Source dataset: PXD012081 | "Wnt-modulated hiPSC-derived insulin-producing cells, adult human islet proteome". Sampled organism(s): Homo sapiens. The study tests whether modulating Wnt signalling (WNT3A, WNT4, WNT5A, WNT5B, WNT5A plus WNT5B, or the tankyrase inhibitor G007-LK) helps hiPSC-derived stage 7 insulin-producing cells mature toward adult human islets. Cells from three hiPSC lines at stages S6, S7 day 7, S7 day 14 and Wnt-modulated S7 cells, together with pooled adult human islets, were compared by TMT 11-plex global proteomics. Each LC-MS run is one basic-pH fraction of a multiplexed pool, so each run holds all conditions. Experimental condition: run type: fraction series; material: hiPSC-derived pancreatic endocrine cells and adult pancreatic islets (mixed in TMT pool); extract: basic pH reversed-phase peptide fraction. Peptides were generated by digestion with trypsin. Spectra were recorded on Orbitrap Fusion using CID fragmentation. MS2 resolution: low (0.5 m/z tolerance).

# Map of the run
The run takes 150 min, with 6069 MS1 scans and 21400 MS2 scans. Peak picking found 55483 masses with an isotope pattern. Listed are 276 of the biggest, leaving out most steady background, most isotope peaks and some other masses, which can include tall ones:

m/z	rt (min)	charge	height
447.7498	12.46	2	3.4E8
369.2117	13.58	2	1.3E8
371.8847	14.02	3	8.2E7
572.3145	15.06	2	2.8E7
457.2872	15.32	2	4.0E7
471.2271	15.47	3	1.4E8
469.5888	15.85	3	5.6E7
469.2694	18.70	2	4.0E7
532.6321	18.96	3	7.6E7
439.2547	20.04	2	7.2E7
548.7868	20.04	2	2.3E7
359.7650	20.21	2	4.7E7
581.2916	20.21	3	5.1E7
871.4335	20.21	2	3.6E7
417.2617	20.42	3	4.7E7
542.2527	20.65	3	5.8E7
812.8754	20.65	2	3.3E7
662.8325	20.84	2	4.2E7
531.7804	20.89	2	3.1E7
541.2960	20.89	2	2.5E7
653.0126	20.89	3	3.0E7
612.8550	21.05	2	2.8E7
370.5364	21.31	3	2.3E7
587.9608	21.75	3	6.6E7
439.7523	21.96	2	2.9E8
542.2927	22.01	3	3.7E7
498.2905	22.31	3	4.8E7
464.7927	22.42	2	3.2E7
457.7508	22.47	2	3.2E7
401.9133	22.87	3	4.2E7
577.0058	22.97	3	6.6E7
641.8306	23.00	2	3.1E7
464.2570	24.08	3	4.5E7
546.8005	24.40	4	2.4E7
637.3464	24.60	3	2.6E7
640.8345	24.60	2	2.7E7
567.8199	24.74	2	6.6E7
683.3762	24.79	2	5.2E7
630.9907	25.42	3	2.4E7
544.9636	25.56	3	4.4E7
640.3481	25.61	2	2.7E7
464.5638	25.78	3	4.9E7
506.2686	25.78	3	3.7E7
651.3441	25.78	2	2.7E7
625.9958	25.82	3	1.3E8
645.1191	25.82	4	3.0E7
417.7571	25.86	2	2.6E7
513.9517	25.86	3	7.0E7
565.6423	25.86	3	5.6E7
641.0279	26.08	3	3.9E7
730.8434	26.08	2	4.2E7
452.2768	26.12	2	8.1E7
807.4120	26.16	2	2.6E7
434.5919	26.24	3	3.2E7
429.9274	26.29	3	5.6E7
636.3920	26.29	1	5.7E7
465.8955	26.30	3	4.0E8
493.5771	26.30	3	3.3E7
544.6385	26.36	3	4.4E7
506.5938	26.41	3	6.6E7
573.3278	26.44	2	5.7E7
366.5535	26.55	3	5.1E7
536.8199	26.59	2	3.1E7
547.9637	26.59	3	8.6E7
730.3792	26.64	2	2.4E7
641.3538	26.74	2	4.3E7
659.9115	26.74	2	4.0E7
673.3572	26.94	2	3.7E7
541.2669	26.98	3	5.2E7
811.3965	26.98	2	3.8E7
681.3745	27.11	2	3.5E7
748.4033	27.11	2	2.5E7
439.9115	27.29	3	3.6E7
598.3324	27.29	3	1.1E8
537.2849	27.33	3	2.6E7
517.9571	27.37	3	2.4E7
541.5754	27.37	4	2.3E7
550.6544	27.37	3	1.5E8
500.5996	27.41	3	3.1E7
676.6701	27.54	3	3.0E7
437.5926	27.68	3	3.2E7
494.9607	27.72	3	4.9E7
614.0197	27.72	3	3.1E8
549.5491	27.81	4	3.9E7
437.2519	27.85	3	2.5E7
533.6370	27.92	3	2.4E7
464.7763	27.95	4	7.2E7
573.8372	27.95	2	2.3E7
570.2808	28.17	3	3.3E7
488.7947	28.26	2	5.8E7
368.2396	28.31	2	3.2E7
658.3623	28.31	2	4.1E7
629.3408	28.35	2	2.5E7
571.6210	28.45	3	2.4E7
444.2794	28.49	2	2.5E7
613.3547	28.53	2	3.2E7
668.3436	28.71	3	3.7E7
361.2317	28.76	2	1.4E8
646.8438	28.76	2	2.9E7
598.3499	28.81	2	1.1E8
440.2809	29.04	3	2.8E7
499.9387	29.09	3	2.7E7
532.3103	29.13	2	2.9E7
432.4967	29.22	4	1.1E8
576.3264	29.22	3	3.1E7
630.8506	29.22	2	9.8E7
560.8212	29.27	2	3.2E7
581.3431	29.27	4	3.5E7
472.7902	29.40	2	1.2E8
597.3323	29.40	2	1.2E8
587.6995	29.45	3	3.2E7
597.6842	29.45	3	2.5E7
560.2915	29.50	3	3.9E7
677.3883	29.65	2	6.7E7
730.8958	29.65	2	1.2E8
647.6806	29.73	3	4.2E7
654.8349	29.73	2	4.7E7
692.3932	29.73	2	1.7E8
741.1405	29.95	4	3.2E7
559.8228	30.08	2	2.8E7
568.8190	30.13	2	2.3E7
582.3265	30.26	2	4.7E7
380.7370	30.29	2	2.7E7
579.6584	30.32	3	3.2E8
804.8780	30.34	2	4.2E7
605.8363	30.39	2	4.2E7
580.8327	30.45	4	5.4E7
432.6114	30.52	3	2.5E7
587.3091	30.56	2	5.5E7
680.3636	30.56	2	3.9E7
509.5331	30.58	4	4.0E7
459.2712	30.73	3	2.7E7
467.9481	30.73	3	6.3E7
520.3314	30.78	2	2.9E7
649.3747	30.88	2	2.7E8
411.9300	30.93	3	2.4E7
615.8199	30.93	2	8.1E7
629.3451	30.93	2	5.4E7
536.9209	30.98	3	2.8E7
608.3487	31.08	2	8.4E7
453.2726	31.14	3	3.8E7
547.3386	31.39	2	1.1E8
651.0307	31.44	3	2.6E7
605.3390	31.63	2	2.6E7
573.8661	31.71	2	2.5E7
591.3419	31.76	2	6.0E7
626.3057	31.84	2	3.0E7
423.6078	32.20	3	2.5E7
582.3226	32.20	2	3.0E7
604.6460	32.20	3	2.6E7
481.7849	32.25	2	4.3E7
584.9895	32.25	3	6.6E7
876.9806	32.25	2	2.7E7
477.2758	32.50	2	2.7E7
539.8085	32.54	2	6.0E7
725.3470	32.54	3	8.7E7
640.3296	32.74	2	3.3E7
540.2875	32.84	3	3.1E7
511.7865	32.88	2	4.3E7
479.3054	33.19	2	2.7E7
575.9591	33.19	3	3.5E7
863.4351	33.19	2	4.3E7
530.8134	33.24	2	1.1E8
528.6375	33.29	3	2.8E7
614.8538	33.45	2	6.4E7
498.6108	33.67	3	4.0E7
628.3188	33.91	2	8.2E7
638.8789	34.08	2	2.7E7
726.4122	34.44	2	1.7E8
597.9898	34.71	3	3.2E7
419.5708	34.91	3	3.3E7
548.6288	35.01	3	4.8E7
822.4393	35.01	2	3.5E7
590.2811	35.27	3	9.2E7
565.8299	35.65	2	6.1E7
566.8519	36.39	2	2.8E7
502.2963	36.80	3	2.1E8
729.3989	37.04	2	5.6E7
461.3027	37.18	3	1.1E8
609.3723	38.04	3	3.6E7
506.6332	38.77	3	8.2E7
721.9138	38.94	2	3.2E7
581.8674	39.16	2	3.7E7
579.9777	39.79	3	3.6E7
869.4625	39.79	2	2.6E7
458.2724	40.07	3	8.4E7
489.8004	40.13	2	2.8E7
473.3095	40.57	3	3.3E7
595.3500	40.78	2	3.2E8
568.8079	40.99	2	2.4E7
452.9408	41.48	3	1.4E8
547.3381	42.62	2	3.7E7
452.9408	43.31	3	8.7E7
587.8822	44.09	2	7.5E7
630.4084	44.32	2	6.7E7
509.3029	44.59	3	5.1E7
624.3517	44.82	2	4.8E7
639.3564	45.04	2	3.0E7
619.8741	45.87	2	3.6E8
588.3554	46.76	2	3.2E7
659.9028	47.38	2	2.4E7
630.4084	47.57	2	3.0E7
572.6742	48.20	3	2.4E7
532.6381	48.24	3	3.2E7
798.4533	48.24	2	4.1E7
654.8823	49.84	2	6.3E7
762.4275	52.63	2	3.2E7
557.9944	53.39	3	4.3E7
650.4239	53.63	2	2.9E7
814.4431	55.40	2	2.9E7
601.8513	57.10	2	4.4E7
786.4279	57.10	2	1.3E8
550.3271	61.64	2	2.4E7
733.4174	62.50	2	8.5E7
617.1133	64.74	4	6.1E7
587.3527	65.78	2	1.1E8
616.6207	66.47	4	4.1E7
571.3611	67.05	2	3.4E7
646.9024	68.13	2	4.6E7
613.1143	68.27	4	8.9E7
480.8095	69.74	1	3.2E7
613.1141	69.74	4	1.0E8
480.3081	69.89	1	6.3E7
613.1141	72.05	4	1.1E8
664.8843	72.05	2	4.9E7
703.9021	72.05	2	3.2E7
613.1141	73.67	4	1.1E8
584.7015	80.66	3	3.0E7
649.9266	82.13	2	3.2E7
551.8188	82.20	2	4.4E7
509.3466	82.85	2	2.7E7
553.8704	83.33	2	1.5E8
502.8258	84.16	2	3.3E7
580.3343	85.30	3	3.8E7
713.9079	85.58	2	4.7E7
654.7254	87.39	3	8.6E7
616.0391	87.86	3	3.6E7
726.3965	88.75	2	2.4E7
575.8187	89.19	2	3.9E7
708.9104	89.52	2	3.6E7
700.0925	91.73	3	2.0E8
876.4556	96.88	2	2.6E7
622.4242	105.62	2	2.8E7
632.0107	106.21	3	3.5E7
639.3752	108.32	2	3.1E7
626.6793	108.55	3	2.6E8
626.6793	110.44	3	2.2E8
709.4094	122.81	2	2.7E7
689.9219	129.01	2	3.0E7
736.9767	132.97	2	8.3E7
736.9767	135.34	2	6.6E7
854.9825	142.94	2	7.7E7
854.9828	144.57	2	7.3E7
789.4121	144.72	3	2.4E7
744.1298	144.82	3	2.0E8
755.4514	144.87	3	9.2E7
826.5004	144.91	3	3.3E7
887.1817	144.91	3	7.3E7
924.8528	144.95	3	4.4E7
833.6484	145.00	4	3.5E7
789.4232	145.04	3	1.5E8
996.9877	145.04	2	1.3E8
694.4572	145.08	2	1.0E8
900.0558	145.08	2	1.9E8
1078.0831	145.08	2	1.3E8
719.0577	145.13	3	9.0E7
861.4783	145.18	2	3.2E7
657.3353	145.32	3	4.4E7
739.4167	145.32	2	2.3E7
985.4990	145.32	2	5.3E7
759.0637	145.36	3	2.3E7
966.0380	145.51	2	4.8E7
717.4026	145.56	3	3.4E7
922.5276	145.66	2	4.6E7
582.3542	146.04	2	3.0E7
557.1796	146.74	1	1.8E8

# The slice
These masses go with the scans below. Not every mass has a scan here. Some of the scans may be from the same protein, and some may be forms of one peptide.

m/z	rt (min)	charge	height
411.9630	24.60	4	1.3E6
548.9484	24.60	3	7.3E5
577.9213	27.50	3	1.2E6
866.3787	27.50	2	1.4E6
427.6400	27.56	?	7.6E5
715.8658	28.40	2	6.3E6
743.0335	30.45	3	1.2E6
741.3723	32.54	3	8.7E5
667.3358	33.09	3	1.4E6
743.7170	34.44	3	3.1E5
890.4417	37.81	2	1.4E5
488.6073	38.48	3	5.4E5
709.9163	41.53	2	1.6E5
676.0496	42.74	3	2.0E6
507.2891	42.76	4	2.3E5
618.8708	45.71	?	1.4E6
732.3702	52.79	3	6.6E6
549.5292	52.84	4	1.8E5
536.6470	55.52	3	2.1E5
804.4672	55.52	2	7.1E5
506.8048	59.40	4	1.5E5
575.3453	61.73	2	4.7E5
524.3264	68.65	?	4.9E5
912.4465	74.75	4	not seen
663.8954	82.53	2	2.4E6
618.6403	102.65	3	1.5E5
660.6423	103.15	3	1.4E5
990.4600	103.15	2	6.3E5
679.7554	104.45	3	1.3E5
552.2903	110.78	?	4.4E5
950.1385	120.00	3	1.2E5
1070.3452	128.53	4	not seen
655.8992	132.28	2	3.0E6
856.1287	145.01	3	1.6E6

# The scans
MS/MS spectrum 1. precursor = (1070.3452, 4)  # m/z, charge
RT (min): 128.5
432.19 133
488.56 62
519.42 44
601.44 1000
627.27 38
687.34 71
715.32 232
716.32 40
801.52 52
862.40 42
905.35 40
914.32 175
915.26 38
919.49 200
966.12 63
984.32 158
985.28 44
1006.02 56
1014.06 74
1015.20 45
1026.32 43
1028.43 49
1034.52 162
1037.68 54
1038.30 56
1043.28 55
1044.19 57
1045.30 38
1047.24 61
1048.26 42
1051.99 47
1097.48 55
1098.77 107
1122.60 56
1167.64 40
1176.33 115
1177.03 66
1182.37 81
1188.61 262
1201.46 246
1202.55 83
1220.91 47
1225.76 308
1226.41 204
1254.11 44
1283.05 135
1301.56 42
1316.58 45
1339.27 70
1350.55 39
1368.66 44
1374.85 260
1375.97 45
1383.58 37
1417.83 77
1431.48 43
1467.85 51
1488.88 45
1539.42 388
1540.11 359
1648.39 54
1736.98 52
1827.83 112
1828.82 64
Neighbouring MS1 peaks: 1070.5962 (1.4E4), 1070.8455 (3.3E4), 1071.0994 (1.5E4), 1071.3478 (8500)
Identified fragments: 601.44 (y6++), 1539.42 (b28++), 1540.11 (y24-H2O++ or y24-NH3++), 1225.76 (b22++), 1188.61 (y29+++), 1201.46 (y6), 715.32 (b5 or y2-H2O), 919.49 (b15++), 914.32 (y12++), 984.32 (b8), 1283.05 (y32+++), 432.19 (b2), 1176.33 (b21++), 1827.83 (y12), 1098.77 (y26+++), 1202.55 (y6 isotope), 1182.37 (b10), 1417.83 (y8), 1339.27 (b24++), 1828.82 (y12 isotope), 1097.48 (b19++), 801.52 (y10++), 1220.91 (y19++), 1488.88 (y9), 1316.58 (y7), 985.28 (b8 isotope), 862.40 (y3), 1383.58 (b13)
Sequence: [+229.1629]-SDSPVPTAPTSGGPK[+229.1629]PSTASAVPELATDPELEK[+229.1629]K[+229.1629] - 0.99

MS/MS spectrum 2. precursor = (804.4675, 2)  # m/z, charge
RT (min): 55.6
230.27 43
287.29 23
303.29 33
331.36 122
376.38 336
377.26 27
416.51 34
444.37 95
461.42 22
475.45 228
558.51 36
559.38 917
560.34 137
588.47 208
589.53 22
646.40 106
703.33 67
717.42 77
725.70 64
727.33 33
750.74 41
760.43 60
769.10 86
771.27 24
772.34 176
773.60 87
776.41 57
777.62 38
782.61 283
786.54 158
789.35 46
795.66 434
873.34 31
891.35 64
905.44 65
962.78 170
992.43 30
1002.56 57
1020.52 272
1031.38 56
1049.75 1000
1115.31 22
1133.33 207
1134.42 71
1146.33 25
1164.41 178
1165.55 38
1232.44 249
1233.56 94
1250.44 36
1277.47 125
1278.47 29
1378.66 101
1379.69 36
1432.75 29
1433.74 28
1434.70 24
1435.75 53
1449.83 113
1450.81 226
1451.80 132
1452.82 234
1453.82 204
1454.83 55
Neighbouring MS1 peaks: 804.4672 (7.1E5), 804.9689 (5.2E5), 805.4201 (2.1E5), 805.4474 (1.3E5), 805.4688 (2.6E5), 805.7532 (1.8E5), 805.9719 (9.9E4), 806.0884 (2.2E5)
Identified fragments: 1049.75 (y8), 559.38 (b3), 795.66 (precursor-H2O++), 376.38 (y1), 1020.52 (b8), 475.45 (y2), 588.47 (y3), 1164.41 (y9), 962.78 (y7), 786.54 (b6-H2O or y5-H2O), 560.34 (b3 isotope), 1277.47 (y10), 331.36 (b1), 646.40 (b4), 444.37 (b2), 717.42 (y4), 703.33 (b5), 905.44 (y6), 891.35 (b7), 1002.56 (b8-H2O), 776.41 (a6), 1165.55 (y9 isotope), 416.51 (a2), 303.29 (a1), 1278.47 (y10 isotope), 377.26 (y1 isotope), 589.53 (y3 isotope)
Sequence: [+229.1629]-TLDSGTSEIVK[+229.1629] - 0.99

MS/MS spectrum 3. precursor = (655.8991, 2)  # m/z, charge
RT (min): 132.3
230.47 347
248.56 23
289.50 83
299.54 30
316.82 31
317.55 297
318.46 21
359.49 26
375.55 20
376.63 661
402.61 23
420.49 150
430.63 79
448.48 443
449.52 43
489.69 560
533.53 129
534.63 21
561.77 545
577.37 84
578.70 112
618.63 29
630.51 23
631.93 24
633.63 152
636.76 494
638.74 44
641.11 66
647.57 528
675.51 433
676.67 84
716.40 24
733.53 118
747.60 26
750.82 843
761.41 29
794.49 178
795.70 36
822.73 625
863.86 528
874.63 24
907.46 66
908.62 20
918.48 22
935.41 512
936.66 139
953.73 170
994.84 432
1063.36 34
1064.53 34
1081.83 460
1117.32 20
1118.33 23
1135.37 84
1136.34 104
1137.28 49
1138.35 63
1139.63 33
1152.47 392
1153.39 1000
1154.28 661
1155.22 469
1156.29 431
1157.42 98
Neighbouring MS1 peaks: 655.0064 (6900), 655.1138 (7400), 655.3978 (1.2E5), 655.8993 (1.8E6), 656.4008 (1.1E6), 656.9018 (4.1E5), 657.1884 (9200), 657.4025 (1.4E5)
Identified fragments: 750.82 (y4), 376.63 (y1), 822.73 (b5), 489.69 (y2), 561.77 (b3), 863.86 (y5), 636.76 (y3), 448.48 (b2), 675.51 (b4), 994.84 (y6), 317.55 (b1), 420.49 (a2), 533.53 (a3), 676.67 (b4 isotope), 289.50 (a1), 430.63 (b2-H2O), 449.52 (b2 isotope), 618.63 (y3-H2O), 359.49 (y1-NH3)
Sequence: [+229.1629]-SMLNFLK[+229.1629] - 0.99

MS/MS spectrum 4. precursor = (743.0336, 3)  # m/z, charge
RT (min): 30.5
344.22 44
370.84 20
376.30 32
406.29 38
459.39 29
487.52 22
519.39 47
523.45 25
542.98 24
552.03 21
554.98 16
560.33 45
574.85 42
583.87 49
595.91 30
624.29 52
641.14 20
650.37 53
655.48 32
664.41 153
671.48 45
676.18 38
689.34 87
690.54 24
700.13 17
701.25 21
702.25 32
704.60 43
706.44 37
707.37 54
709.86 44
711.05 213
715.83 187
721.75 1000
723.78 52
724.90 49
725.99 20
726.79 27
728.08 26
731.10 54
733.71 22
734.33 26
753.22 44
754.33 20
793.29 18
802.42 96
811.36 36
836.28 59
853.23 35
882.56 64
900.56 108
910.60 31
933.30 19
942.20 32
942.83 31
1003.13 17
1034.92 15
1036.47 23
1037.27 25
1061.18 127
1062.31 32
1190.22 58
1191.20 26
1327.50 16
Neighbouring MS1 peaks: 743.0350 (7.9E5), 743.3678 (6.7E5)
Identified fragments: no assignments
Sequence: not identified

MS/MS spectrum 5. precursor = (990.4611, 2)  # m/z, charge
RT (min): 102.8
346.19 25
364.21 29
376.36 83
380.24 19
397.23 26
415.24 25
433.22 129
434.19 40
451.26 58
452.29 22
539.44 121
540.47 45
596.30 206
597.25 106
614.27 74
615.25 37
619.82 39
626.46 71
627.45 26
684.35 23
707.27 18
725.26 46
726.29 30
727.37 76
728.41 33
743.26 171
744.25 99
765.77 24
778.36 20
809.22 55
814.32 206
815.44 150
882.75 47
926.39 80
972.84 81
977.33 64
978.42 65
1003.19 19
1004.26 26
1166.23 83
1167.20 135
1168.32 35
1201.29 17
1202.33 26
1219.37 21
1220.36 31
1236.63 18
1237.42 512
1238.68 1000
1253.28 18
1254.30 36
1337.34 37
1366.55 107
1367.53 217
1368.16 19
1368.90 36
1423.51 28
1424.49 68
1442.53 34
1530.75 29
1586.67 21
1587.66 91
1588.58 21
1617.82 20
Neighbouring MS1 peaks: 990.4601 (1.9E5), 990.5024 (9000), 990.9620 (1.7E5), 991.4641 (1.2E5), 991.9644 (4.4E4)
Identified fragments: 1237.42 (y8), 596.30 (b5-H2O), 814.32 (y5), 743.26 (b6), 433.22 (b4-H2O), 539.44 (y2), 1366.55 (y9), 597.25 (b5-H2O isotope), 744.25 (b6 isotope), 376.36 (y1), 1166.23 (b9), 727.37 (y4), 614.27 (b5), 626.46 (y3), 977.33 (y6), 451.26 (b4), 725.26 (b6-H2O), 540.47 (y2 isotope), 434.19 (b4-H2O isotope), 615.25 (b5 isotope), 728.41 (y4 isotope), 364.21 (b3), 1423.51 (b12-H2O), 627.45 (y3 isotope), 346.19 (b3-H2O), 452.29 (b4 isotope), 1586.67 (b13-H2O)
Sequence: [+42.0106]-SSFSYEPYYSTSYK[+229.1629] - 0.99

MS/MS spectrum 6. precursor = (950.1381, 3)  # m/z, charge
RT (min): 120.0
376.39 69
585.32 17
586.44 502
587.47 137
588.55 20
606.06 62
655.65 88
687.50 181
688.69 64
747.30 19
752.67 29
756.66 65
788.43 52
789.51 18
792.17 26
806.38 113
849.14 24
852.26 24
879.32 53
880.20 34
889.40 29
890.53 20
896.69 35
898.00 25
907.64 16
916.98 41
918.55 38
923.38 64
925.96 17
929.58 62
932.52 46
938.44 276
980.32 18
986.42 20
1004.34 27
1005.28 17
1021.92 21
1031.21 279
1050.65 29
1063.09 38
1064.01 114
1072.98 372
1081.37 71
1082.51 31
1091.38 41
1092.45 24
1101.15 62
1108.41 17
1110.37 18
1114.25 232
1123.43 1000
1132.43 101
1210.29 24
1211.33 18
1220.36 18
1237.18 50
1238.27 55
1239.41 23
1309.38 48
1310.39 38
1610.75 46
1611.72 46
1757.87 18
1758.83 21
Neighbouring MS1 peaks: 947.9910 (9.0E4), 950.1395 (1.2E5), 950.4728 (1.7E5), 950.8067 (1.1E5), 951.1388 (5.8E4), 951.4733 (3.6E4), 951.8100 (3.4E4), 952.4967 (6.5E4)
Identified fragments: 1123.43 (b18-H2O++), 586.44 (y3), 1072.98 (y17++), 1031.21 (b16++), 687.50 (y4), 587.47 (y3 isotope), 1064.01 (y17-NH3++ or y17-H2O++), 1132.43 (b18++), 655.65 (b9++), 376.39 (y1), 688.69 (y4 isotope), 879.32 (b13++), 788.43 (y5), 1309.38 (b9), 1611.72 (b12 isotope), 1610.75 (b12), 1091.38 (y8), 1310.39 (b9 isotope), 889.40 (y6), 1004.34 (y7), 1092.45 (y8 isotope), 1210.29 (b8), 852.26 (b5), 1758.83 (b13 isotope), 1021.92 (b16-H2O++), 890.53 (y6 isotope), 1211.33 (b8 isotope), 1757.87 (b13), 789.51 (y5 isotope), 1005.28 (y7 isotope)
Sequence: [+229.1629]-M[+15.9949]QEAM[+15.9949]TQEVSDVFSDTTTPIK[+229.1629] - 0.99

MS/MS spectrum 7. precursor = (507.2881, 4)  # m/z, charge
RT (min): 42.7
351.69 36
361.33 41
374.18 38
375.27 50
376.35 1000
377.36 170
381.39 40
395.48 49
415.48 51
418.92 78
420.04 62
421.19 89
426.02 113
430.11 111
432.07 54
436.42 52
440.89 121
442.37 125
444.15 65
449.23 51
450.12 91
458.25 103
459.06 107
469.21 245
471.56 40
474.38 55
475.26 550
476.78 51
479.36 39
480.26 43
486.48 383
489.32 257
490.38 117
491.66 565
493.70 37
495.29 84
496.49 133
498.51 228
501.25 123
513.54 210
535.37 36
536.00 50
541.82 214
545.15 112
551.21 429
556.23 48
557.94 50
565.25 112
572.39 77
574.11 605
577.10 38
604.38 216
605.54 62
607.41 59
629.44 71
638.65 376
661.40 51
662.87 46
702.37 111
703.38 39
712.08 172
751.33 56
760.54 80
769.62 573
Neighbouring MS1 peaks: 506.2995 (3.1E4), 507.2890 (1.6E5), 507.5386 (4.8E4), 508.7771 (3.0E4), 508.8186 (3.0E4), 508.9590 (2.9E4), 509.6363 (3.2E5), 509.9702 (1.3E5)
Identified fragments: 376.35 (y1), 574.11 (b6++), 769.62 (b9++), 638.65 (b7++), 489.32 (y2), 604.38 (y3), 712.08 (b8++), 377.36 (y1 isotope), 440.89 (y5++), 702.37 (b4), 760.54 (b9-H2O++), 444.15 (b2), 605.54 (y3 isotope), 751.33 (y4), 703.38 (b4 isotope)
Sequence: [+229.1629]-TLEESK[+229.1629]EM[+15.9949]DIK[+229.1629] - 0.99

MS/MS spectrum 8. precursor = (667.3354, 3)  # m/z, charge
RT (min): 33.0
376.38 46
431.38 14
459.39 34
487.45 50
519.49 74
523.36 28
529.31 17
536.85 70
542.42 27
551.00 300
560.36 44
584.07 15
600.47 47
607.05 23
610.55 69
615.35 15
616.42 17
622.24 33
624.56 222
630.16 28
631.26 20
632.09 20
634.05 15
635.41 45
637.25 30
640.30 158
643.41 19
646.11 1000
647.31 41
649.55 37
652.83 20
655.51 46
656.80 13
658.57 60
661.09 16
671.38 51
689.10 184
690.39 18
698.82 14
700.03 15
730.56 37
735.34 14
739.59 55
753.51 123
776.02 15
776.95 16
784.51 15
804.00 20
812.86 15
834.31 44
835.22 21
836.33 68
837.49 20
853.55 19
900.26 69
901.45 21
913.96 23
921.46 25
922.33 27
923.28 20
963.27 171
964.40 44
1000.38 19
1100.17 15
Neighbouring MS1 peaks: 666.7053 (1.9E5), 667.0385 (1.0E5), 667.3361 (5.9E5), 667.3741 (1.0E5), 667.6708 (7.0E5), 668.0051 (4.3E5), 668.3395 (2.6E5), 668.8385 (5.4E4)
Identified fragments: 551.00 (b8++), 624.56 (b9++ or y3), 689.10 (b10++), 963.27 (b7), 753.51 (y4), 519.49 (y6++), 739.59 (b11++), 671.38 (b5), 600.47 (b4), 376.38 (y1), 964.40 (b7 isotope), 523.36 (y2)
Sequence: [+229.1629]-GNQAAYEHFETM[+15.9949]K[+229.1629] - 0.99

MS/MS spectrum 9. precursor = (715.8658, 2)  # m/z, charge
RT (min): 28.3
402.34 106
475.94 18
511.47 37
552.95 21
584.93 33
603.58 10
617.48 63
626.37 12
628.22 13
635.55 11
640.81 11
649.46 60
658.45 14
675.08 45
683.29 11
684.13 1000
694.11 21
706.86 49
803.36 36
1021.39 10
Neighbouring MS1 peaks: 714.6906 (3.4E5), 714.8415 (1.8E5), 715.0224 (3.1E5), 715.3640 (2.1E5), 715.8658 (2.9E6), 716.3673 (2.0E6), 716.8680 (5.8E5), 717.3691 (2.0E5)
Identified fragments: 402.34 (b3++), 649.46 (b7++), 706.86 (precursor-H2O++), 511.47 (b5++), 803.36 (b3), 584.93 (b6++)
Sequence: [+229.1629]-TK[+229.1629]DFAM[+15.9949]ED - 0.90

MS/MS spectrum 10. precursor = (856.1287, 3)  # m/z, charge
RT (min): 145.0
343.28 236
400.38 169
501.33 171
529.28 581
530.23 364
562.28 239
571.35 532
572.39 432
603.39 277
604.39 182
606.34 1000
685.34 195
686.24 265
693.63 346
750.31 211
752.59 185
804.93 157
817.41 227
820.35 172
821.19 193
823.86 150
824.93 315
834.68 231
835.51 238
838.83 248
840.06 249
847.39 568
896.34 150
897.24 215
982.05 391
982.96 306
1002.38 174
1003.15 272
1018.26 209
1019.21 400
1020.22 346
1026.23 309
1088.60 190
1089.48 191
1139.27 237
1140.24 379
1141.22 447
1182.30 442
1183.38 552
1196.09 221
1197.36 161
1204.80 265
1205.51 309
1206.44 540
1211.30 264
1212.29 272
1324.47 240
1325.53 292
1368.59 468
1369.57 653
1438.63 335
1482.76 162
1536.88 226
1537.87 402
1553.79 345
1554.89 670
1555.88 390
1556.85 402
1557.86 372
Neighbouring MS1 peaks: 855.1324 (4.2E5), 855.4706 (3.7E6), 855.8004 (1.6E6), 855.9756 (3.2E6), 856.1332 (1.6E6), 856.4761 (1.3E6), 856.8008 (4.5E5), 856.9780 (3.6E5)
Identified fragments: no assignments
Sequence: not identified

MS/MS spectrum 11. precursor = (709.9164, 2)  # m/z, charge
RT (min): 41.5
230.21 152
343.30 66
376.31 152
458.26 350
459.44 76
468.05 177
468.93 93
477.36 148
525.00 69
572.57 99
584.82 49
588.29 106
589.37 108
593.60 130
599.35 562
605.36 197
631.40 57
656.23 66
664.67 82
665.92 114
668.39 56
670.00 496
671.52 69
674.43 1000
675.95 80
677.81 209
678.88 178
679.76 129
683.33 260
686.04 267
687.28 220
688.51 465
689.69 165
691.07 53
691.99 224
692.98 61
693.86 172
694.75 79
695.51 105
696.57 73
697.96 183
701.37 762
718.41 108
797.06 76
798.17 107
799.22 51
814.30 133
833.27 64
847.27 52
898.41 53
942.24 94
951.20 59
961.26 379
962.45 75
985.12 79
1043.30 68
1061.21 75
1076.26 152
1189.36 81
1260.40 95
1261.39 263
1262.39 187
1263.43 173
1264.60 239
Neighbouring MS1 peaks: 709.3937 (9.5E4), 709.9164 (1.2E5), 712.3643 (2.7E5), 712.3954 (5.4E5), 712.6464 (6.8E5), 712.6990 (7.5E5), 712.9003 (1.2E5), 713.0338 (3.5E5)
Identified fragments: 458.26 (b2), 683.33 (b4-H2O), 605.36 (y3), 376.31 (y1), 477.36 (y2), 814.30 (b5), 718.41 (y4), 588.29 (y3-NH3), 459.44 (b2 isotope), 343.30 (b1)
Sequence: [+229.1629]-LDNEIQTK[+229.1629] - 0.99

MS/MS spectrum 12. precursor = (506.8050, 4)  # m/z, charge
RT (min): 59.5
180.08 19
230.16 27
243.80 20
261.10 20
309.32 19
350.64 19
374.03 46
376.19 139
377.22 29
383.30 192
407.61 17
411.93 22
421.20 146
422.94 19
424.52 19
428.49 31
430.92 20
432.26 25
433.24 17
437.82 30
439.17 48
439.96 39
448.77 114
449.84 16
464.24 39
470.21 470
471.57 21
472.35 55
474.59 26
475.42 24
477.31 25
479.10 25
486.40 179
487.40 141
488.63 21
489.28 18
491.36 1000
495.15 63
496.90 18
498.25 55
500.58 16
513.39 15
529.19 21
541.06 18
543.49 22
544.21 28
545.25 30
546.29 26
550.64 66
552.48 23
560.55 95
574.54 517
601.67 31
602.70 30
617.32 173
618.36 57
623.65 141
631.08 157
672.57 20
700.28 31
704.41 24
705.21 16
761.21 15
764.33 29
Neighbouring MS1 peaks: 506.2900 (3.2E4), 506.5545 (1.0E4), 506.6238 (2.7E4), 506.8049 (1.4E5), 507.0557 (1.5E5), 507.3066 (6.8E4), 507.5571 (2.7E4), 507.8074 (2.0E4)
Identified fragments: 574.54 (b5++), 470.21 (b7+++), 486.40 (y2-H2O), 617.32 (y3), 631.08 (b6++), 421.20 (b6+++), 376.19 (y1), 618.36 (y3 isotope), 764.33 (y4), 377.22 (y1 isotope), 704.41 (b7++)
Sequence: [+229.1629]-K[+229.1629]YPYHLM[+15.9949]LQK[+229.1629] - 0.95

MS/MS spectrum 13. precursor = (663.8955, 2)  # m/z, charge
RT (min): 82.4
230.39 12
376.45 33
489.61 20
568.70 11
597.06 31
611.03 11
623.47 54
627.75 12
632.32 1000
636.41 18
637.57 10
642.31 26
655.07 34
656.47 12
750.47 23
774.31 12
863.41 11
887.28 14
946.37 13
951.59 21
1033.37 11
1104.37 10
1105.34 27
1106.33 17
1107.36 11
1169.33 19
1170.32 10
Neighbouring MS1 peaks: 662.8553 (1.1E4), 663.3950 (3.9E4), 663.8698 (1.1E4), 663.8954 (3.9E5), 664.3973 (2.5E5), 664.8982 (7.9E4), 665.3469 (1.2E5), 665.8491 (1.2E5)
Compared with scan 3, the neutral mass is about 15.99 Da heavier. The peaks in common include scan 3's y1, y2, y3 and y4.
Identified fragments: 655.07 (precursor-H2O++), 376.45 (y1), 750.47 (y4), 951.59 (b6), 489.61 (y2), 636.41 (y3)
Sequence: [+229.1629]-SM[+15.9949]LNFLK[+229.1629] - 0.90

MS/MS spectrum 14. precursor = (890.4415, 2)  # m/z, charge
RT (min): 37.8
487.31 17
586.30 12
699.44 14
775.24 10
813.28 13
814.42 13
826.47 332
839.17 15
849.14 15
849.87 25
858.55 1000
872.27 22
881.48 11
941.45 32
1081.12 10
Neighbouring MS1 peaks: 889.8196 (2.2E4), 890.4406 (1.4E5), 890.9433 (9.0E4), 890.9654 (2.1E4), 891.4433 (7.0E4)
Identified fragments: 941.45 (b7)
Sequence: [+229.1629]-AGEVINQPM[+15.9949]MM[+15.9949]AAR - 0.30; else [+229.1629]-AGEVINQPM[+15.9949]M[+15.9949]MAAR - 0.30; else [+229.1629]-AGEVINQPMM[+15.9949]M[+15.9949]AAR - 0.30

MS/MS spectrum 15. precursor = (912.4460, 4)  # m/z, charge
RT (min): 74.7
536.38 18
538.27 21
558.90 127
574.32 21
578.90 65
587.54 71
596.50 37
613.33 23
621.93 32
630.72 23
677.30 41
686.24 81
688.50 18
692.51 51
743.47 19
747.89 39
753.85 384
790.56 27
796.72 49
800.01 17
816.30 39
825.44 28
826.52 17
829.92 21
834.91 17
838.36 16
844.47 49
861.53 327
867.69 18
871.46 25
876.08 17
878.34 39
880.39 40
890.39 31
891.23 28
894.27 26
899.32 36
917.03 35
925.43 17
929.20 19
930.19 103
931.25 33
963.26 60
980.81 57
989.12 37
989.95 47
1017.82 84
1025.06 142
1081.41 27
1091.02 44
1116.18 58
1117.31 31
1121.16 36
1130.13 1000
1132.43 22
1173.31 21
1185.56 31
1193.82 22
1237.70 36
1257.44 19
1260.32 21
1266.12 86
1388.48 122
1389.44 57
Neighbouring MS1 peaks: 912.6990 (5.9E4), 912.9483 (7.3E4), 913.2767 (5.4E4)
Identified fragments: 1130.13 (y19++), 753.85 (y19+++), 861.53 (y14++), 1025.06 (y17++ or y26+++), 558.90 (b7++), 1388.48 (b10), 930.19 (y6 or b6), 1266.12 (y22++), 963.26 (b15++), 1116.18 (b7), 1389.44 (b10 isotope), 816.30 (b5), 899.32 (b14++), 1117.31 (b7 isotope), 1081.41 (y18++), 1132.43 (b18++), 1260.32 (b9), 1173.31 (b8)
Sequence: [+229.1629]-QTN[+0.9840]NQNWGSQPIAQQPLQGGDHSGNYGYK[+229.1629] - 0.55; else [+229.1629]-Q[+0.9840]TNNQNWGSQPIAQQPLQGGDHSGNYGYK[+229.1629] - 0.25; else [+229.1629]-QTNN[+0.9840]QNWGSQPIAQQPLQGGDHSGNYGYK[+229.1629] - 0.15

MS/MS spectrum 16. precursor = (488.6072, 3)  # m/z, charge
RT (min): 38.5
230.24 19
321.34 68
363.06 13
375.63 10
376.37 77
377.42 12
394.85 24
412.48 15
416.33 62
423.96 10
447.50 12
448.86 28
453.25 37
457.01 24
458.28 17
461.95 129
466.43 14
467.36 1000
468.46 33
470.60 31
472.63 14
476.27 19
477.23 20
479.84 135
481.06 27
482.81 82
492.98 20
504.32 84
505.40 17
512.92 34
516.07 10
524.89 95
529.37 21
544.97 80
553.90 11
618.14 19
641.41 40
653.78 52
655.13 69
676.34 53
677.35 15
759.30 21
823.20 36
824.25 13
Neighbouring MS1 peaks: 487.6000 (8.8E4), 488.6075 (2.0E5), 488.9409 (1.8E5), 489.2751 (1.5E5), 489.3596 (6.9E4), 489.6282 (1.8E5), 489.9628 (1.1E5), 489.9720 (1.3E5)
Identified fragments: 524.89 (y6++), 504.32 (y2), 482.81 (precursor-H2O+++), 544.97 (b7++), 376.37 (y1), 321.34 (y3++), 416.33 (b2), 676.34 (b4), 641.41 (y3), 394.85 (y4++), 529.37 (b3), 505.40 (y2 isotope), 677.35 (b4 isotope), 377.42 (y1 isotope)
Sequence: [+229.1629]-ADLFM[+15.9949]HQK[+229.1629] - 0.99

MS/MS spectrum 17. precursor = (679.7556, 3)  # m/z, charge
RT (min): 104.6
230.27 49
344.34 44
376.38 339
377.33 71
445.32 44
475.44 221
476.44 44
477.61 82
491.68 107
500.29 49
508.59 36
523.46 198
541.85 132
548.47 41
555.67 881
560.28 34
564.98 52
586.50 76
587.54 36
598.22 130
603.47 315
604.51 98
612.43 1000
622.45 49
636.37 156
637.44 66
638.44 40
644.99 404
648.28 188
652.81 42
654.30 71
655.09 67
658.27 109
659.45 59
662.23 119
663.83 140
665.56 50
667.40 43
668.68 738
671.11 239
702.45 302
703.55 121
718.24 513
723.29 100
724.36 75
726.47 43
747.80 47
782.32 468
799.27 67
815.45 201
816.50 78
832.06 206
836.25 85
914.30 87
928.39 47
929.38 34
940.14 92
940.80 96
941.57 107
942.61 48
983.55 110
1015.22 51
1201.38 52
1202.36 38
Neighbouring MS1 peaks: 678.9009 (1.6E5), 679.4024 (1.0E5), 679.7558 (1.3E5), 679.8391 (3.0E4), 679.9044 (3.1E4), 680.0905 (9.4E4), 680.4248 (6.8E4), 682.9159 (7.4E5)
Identified fragments: 555.67 (b5++), 668.68 (b7++), 718.24 (b8++), 782.32 (b9++), 376.38 (y1), 603.47 (y3), 702.45 (y4), 475.44 (y2), 815.45 (y5), 703.55 (y4 isotope), 491.68 (b4++), 604.51 (y3 isotope), 816.50 (y5 isotope), 586.50 (y3-NH3), 377.33 (y1 isotope), 476.44 (y2 isotope)
Sequence: [+229.1629]-K[+229.1629]C[+57.0215]AYQILVQVK[+229.1629] - 0.99

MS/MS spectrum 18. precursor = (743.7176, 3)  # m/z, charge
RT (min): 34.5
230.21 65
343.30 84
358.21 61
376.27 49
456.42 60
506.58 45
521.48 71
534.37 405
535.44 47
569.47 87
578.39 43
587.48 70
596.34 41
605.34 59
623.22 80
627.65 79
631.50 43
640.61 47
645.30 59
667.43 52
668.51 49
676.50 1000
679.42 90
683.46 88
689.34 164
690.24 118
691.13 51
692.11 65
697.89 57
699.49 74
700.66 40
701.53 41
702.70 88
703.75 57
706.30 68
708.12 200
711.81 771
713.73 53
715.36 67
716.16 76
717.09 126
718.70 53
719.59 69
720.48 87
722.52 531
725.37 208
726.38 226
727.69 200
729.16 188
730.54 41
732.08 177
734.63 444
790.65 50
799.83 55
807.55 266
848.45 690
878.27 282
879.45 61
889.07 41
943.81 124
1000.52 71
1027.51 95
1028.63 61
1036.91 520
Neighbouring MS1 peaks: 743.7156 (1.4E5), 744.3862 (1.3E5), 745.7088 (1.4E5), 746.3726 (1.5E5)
Identified fragments: 676.50 (b10++), 711.81 (y12++ or b11++), 848.45 (b14++), 534.37 (y3), 807.55 (y6 or b5), 689.34 (y5-NH3), 943.81 (y16++), 569.47 (y10++), 343.30 (b1), 587.48 (b3-H2O), 706.30 (y5), 605.34 (b3), 376.27 (y1), 535.44 (y3 isotope), 631.50 (y4-H2O)
Sequence: [+229.1629]-LYVSDREGSDATGDGTK[+229.1629] - 0.99

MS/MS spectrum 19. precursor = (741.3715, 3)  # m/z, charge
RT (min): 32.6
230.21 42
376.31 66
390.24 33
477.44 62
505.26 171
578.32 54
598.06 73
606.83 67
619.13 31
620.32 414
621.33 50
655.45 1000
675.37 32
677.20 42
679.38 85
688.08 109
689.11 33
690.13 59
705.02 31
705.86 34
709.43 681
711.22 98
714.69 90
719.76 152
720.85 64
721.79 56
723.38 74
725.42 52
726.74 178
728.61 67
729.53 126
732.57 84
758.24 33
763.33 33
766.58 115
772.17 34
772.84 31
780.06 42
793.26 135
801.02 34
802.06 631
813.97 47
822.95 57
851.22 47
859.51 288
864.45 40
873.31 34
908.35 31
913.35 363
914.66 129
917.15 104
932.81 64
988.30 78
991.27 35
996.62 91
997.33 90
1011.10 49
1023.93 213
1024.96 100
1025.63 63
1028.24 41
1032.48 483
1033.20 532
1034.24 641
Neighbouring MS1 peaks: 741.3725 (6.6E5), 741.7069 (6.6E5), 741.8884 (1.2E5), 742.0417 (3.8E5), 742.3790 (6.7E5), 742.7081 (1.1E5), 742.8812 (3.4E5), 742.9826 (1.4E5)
Identified fragments: 655.45 (b7++), 802.06 (y10++), 620.32 (b3), 913.35 (y6), 859.51 (y11++), 505.26 (b2), 719.76 (b8-H2O++), 766.58 (y5), 917.15 (y12++), 679.38 (y4), 598.06 (b6++), 376.31 (y1), 477.44 (y2), 822.95 (b10++), 578.32 (y3), 621.33 (b3 isotope), 390.24 (b1)
Sequence: [+229.1629]-C[+57.0215]DDC[+57.0215]GK[+229.1629]DFSTTTK[+229.1629] - 0.99

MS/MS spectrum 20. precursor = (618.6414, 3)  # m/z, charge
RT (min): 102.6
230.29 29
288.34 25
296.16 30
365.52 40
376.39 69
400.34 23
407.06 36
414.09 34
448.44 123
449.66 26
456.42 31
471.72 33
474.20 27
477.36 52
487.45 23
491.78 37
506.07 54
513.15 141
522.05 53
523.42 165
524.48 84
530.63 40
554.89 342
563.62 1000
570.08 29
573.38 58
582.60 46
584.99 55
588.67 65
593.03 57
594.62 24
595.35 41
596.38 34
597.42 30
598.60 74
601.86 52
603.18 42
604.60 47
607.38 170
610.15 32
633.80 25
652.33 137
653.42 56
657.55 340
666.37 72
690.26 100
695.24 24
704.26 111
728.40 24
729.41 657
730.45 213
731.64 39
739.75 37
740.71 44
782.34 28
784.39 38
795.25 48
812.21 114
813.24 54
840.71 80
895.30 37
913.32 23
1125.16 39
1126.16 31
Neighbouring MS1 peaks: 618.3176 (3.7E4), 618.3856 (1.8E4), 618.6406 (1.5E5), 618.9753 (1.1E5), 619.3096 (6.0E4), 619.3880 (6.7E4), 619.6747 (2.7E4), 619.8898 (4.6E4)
Identified fragments: 563.62 (y9++), 729.41 (b5), 730.45 (b5 isotope), 652.33 (y5), 448.44 (b7-H2O++ or y3), 812.21 (y6), 704.26 (b11++), 653.42 (y5 isotope), 813.24 (y6 isotope), 595.35 (y4), 288.34 (y2), 400.34 (b2), 487.45 (b3)
Sequence: [+229.1629]-AVSELPSEC[+57.0215]GFC[+57.0215]LR - 0.99

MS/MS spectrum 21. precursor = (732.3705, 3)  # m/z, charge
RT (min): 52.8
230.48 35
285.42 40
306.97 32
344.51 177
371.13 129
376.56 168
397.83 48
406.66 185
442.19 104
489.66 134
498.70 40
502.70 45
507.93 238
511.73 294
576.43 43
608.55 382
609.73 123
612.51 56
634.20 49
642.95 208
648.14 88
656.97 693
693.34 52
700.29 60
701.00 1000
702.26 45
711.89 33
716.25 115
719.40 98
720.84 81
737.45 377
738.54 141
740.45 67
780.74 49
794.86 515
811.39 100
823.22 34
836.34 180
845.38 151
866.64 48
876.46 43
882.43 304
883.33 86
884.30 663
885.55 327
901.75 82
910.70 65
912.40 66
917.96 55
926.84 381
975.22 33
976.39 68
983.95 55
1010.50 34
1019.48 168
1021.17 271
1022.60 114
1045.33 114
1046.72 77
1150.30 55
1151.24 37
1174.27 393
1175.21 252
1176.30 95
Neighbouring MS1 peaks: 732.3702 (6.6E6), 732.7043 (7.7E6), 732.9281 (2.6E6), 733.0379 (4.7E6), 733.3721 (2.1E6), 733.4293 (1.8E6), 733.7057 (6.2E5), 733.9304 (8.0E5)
Identified fragments: 884.30 (y5), 794.86 (b12++), 608.55 (y3), 926.84 (y14++), 737.45 (y4), 882.43 (b7), 836.34 (b13-NH3++ or b13-H2O++), 845.38 (b13++), 738.54 (y4 isotope), 609.73 (y3 isotope), 1045.33 (b8), 442.19 (b7++), 811.39 (b6), 719.40 (y4-H2O or y10-H2O++), 883.33 (b7 isotope), 720.84 (b11-H2O++), 740.45 (b5), 910.70 (b14++)
Sequence: [+229.1629]-NPGNQAAYEHFETMK[+229.1629] - 0.99

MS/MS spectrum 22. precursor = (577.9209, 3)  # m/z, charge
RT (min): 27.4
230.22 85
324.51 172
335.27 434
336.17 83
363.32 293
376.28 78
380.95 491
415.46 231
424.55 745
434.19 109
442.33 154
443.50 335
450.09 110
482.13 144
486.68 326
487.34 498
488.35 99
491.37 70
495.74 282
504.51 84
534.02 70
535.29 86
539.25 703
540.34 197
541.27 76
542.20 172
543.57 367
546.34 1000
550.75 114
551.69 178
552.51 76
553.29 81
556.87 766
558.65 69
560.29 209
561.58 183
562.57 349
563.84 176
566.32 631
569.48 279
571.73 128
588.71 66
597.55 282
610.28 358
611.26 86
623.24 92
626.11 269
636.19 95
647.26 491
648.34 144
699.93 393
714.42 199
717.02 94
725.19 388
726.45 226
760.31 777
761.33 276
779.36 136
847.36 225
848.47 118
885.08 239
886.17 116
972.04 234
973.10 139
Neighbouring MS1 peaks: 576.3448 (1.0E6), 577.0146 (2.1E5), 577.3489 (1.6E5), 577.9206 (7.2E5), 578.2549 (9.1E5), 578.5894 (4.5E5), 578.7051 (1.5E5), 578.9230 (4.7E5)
Identified fragments: 760.31 (b5), 424.55 (b6++), 539.25 (y4), 487.34 (b3), 647.26 (b4), 335.27 (y2), 725.19 (y6), 543.57 (y9++), 610.28 (y5), 443.50 (y7++), 486.68 (y8++), 363.32 (y6++), 597.55 (b9++), 761.33 (b5 isotope), 626.11 (b10++), 885.08 (y7), 847.36 (b6), 540.34 (y4 isotope), 561.58 (b8++), 648.34 (b4 isotope), 482.13 (y3), 779.36 (b12++), 848.47 (b6 isotope), 886.17 (y7 isotope), 488.35 (b3 isotope), 623.24 (y10++), 611.26 (y5 isotope), 504.51 (b7++), 534.02 (y9-H2O++)
Sequence: [+229.1629]-TGVC[+57.0215]ISC[+57.0215]DAGM[+15.9949]C[+57.0215]R - 0.99

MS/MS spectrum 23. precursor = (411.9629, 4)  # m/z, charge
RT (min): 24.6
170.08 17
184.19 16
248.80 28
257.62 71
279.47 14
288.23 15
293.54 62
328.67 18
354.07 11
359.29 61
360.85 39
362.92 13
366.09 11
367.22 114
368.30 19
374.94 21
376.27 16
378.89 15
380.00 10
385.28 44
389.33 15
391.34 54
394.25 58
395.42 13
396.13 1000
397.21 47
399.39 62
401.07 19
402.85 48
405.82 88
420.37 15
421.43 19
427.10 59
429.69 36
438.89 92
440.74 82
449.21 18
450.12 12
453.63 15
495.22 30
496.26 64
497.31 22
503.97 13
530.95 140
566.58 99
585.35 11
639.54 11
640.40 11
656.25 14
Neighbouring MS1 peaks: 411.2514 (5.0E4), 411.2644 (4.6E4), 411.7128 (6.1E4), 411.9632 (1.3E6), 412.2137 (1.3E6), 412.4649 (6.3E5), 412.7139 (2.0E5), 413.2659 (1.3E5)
Identified fragments: 530.95 (y8++), 367.22 (b1), 566.58 (y9++ or b7-H2O++), 438.89 (b5++), 359.29 (y3), 385.28 (y6++), 495.22 (b6++), 368.30 (b1 isotope)
Sequence: [+229.1629]-HM[+15.9949]AYQLC[+57.0215]HALR - 0.99

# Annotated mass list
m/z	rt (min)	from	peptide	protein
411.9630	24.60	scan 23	[+229.1629]-HM[+15.9949]AYQLC[+57.0215]HALR	CLK3
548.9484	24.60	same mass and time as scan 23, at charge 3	[+229.1629]-HM[+15.9949]AYQLC[+57.0215]HALR	CLK3
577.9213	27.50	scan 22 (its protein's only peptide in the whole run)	[+229.1629]-TGVC[+57.0215]ISC[+57.0215]DAGM[+15.9949]C[+57.0215]R	PHF14 (rests on one peptide)
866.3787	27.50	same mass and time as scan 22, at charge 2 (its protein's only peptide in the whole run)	[+229.1629]-TGVC[+57.0215]ISC[+57.0215]DAGM[+15.9949]C[+57.0215]R	PHF14 (rests on one peptide)
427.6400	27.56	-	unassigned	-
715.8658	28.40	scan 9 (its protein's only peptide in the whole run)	[+229.1629]-TK[+229.1629]DFAM[+15.9949]ED	PRMT6 (rests on one peptide)
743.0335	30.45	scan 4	unassigned	-
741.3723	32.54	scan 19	[+229.1629]-C[+57.0215]DDC[+57.0215]GK[+229.1629]DFSTTTK[+229.1629]	ZNF664
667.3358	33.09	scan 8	[+229.1629]-GNQAAYEHFETM[+15.9949]K[+229.1629]	VCL
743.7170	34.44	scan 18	[+229.1629]-LYVSDREGSDATGDGTK[+229.1629]	NARS1
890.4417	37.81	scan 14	[+229.1629]-AGEVINQPM[+15.9949]MM[+15.9949]AAR (site uncertain)	VCL
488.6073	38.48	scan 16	[+229.1629]-ADLFM[+15.9949]HQK[+229.1629]	ZNF664
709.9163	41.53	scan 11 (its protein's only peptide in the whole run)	[+229.1629]-LDNEIQTK[+229.1629]	GREB1L (rests on one peptide)
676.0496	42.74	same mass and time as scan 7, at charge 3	[+229.1629]-TLEESK[+229.1629]EM[+15.9949]DIK[+229.1629]	HUWE1
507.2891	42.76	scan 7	[+229.1629]-TLEESK[+229.1629]EM[+15.9949]DIK[+229.1629]	HUWE1
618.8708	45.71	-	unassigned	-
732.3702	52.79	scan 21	[+229.1629]-NPGNQAAYEHFETMK[+229.1629]	VCL
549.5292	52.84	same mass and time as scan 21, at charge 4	[+229.1629]-NPGNQAAYEHFETMK[+229.1629]	VCL
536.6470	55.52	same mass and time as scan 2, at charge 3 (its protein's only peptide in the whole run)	[+229.1629]-TLDSGTSEIVK[+229.1629]	ESF1 (rests on one peptide)
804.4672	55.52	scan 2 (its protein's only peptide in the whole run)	[+229.1629]-TLDSGTSEIVK[+229.1629]	ESF1 (rests on one peptide)
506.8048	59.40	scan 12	[+229.1629]-K[+229.1629]YPYHLM[+15.9949]LQK[+229.1629]	HUWE1
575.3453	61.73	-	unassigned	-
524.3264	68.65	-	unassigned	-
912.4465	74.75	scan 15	[+229.1629]-QTN[+0.9840]NQNWGSQPIAQQPLQGGDHSGNYGYK[+229.1629] (site uncertain)	SYNCRIP
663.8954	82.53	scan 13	[+229.1629]-SM[+15.9949]LNFLK[+229.1629]	HUWE1
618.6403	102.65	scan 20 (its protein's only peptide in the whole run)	[+229.1629]-AVSELPSEC[+57.0215]GFC[+57.0215]LR	ZFTRAF1 (rests on one peptide)
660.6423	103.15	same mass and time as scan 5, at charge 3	[+42.0106]-SSFSYEPYYSTSYK[+229.1629]	NEFL
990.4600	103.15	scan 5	[+42.0106]-SSFSYEPYYSTSYK[+229.1629]	NEFL
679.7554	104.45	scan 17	[+229.1629]-K[+229.1629]C[+57.0215]AYQILVQVK[+229.1629]	PPP5C
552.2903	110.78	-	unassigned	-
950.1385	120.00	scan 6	[+229.1629]-M[+15.9949]QEAM[+15.9949]TQEVSDVFSDTTTPIK[+229.1629]	VCL
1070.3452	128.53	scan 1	[+229.1629]-SDSPVPTAPTSGGPK[+229.1629]PSTASAVPELATDPELEK[+229.1629]K[+229.1629]	METTL3
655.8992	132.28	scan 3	[+229.1629]-SMLNFLK[+229.1629]	HUWE1
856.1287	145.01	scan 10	unassigned	-

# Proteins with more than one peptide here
- Scans 3, 7, 12 and 13: 3 peptides of E3 ubiquitin-protein ligase HUWE1 (HUWE1, Q7Z6Z7). These scans cover residues 510-516, 1147-1156 and 1703-1713 of its 4374 residues.
- Scans 6, 8, 14 and 21: 4 peptides of Vinculin (VCL, P18206). These scans cover residues 587-607, 685-699 and 890-903 of its 1134 residues.
- Scans 16 and 19: 2 peptides of Zinc finger protein 664 (ZNF664, Q8N3J9). These scans cover residues 16-23 and 61-73 of its 261 residues.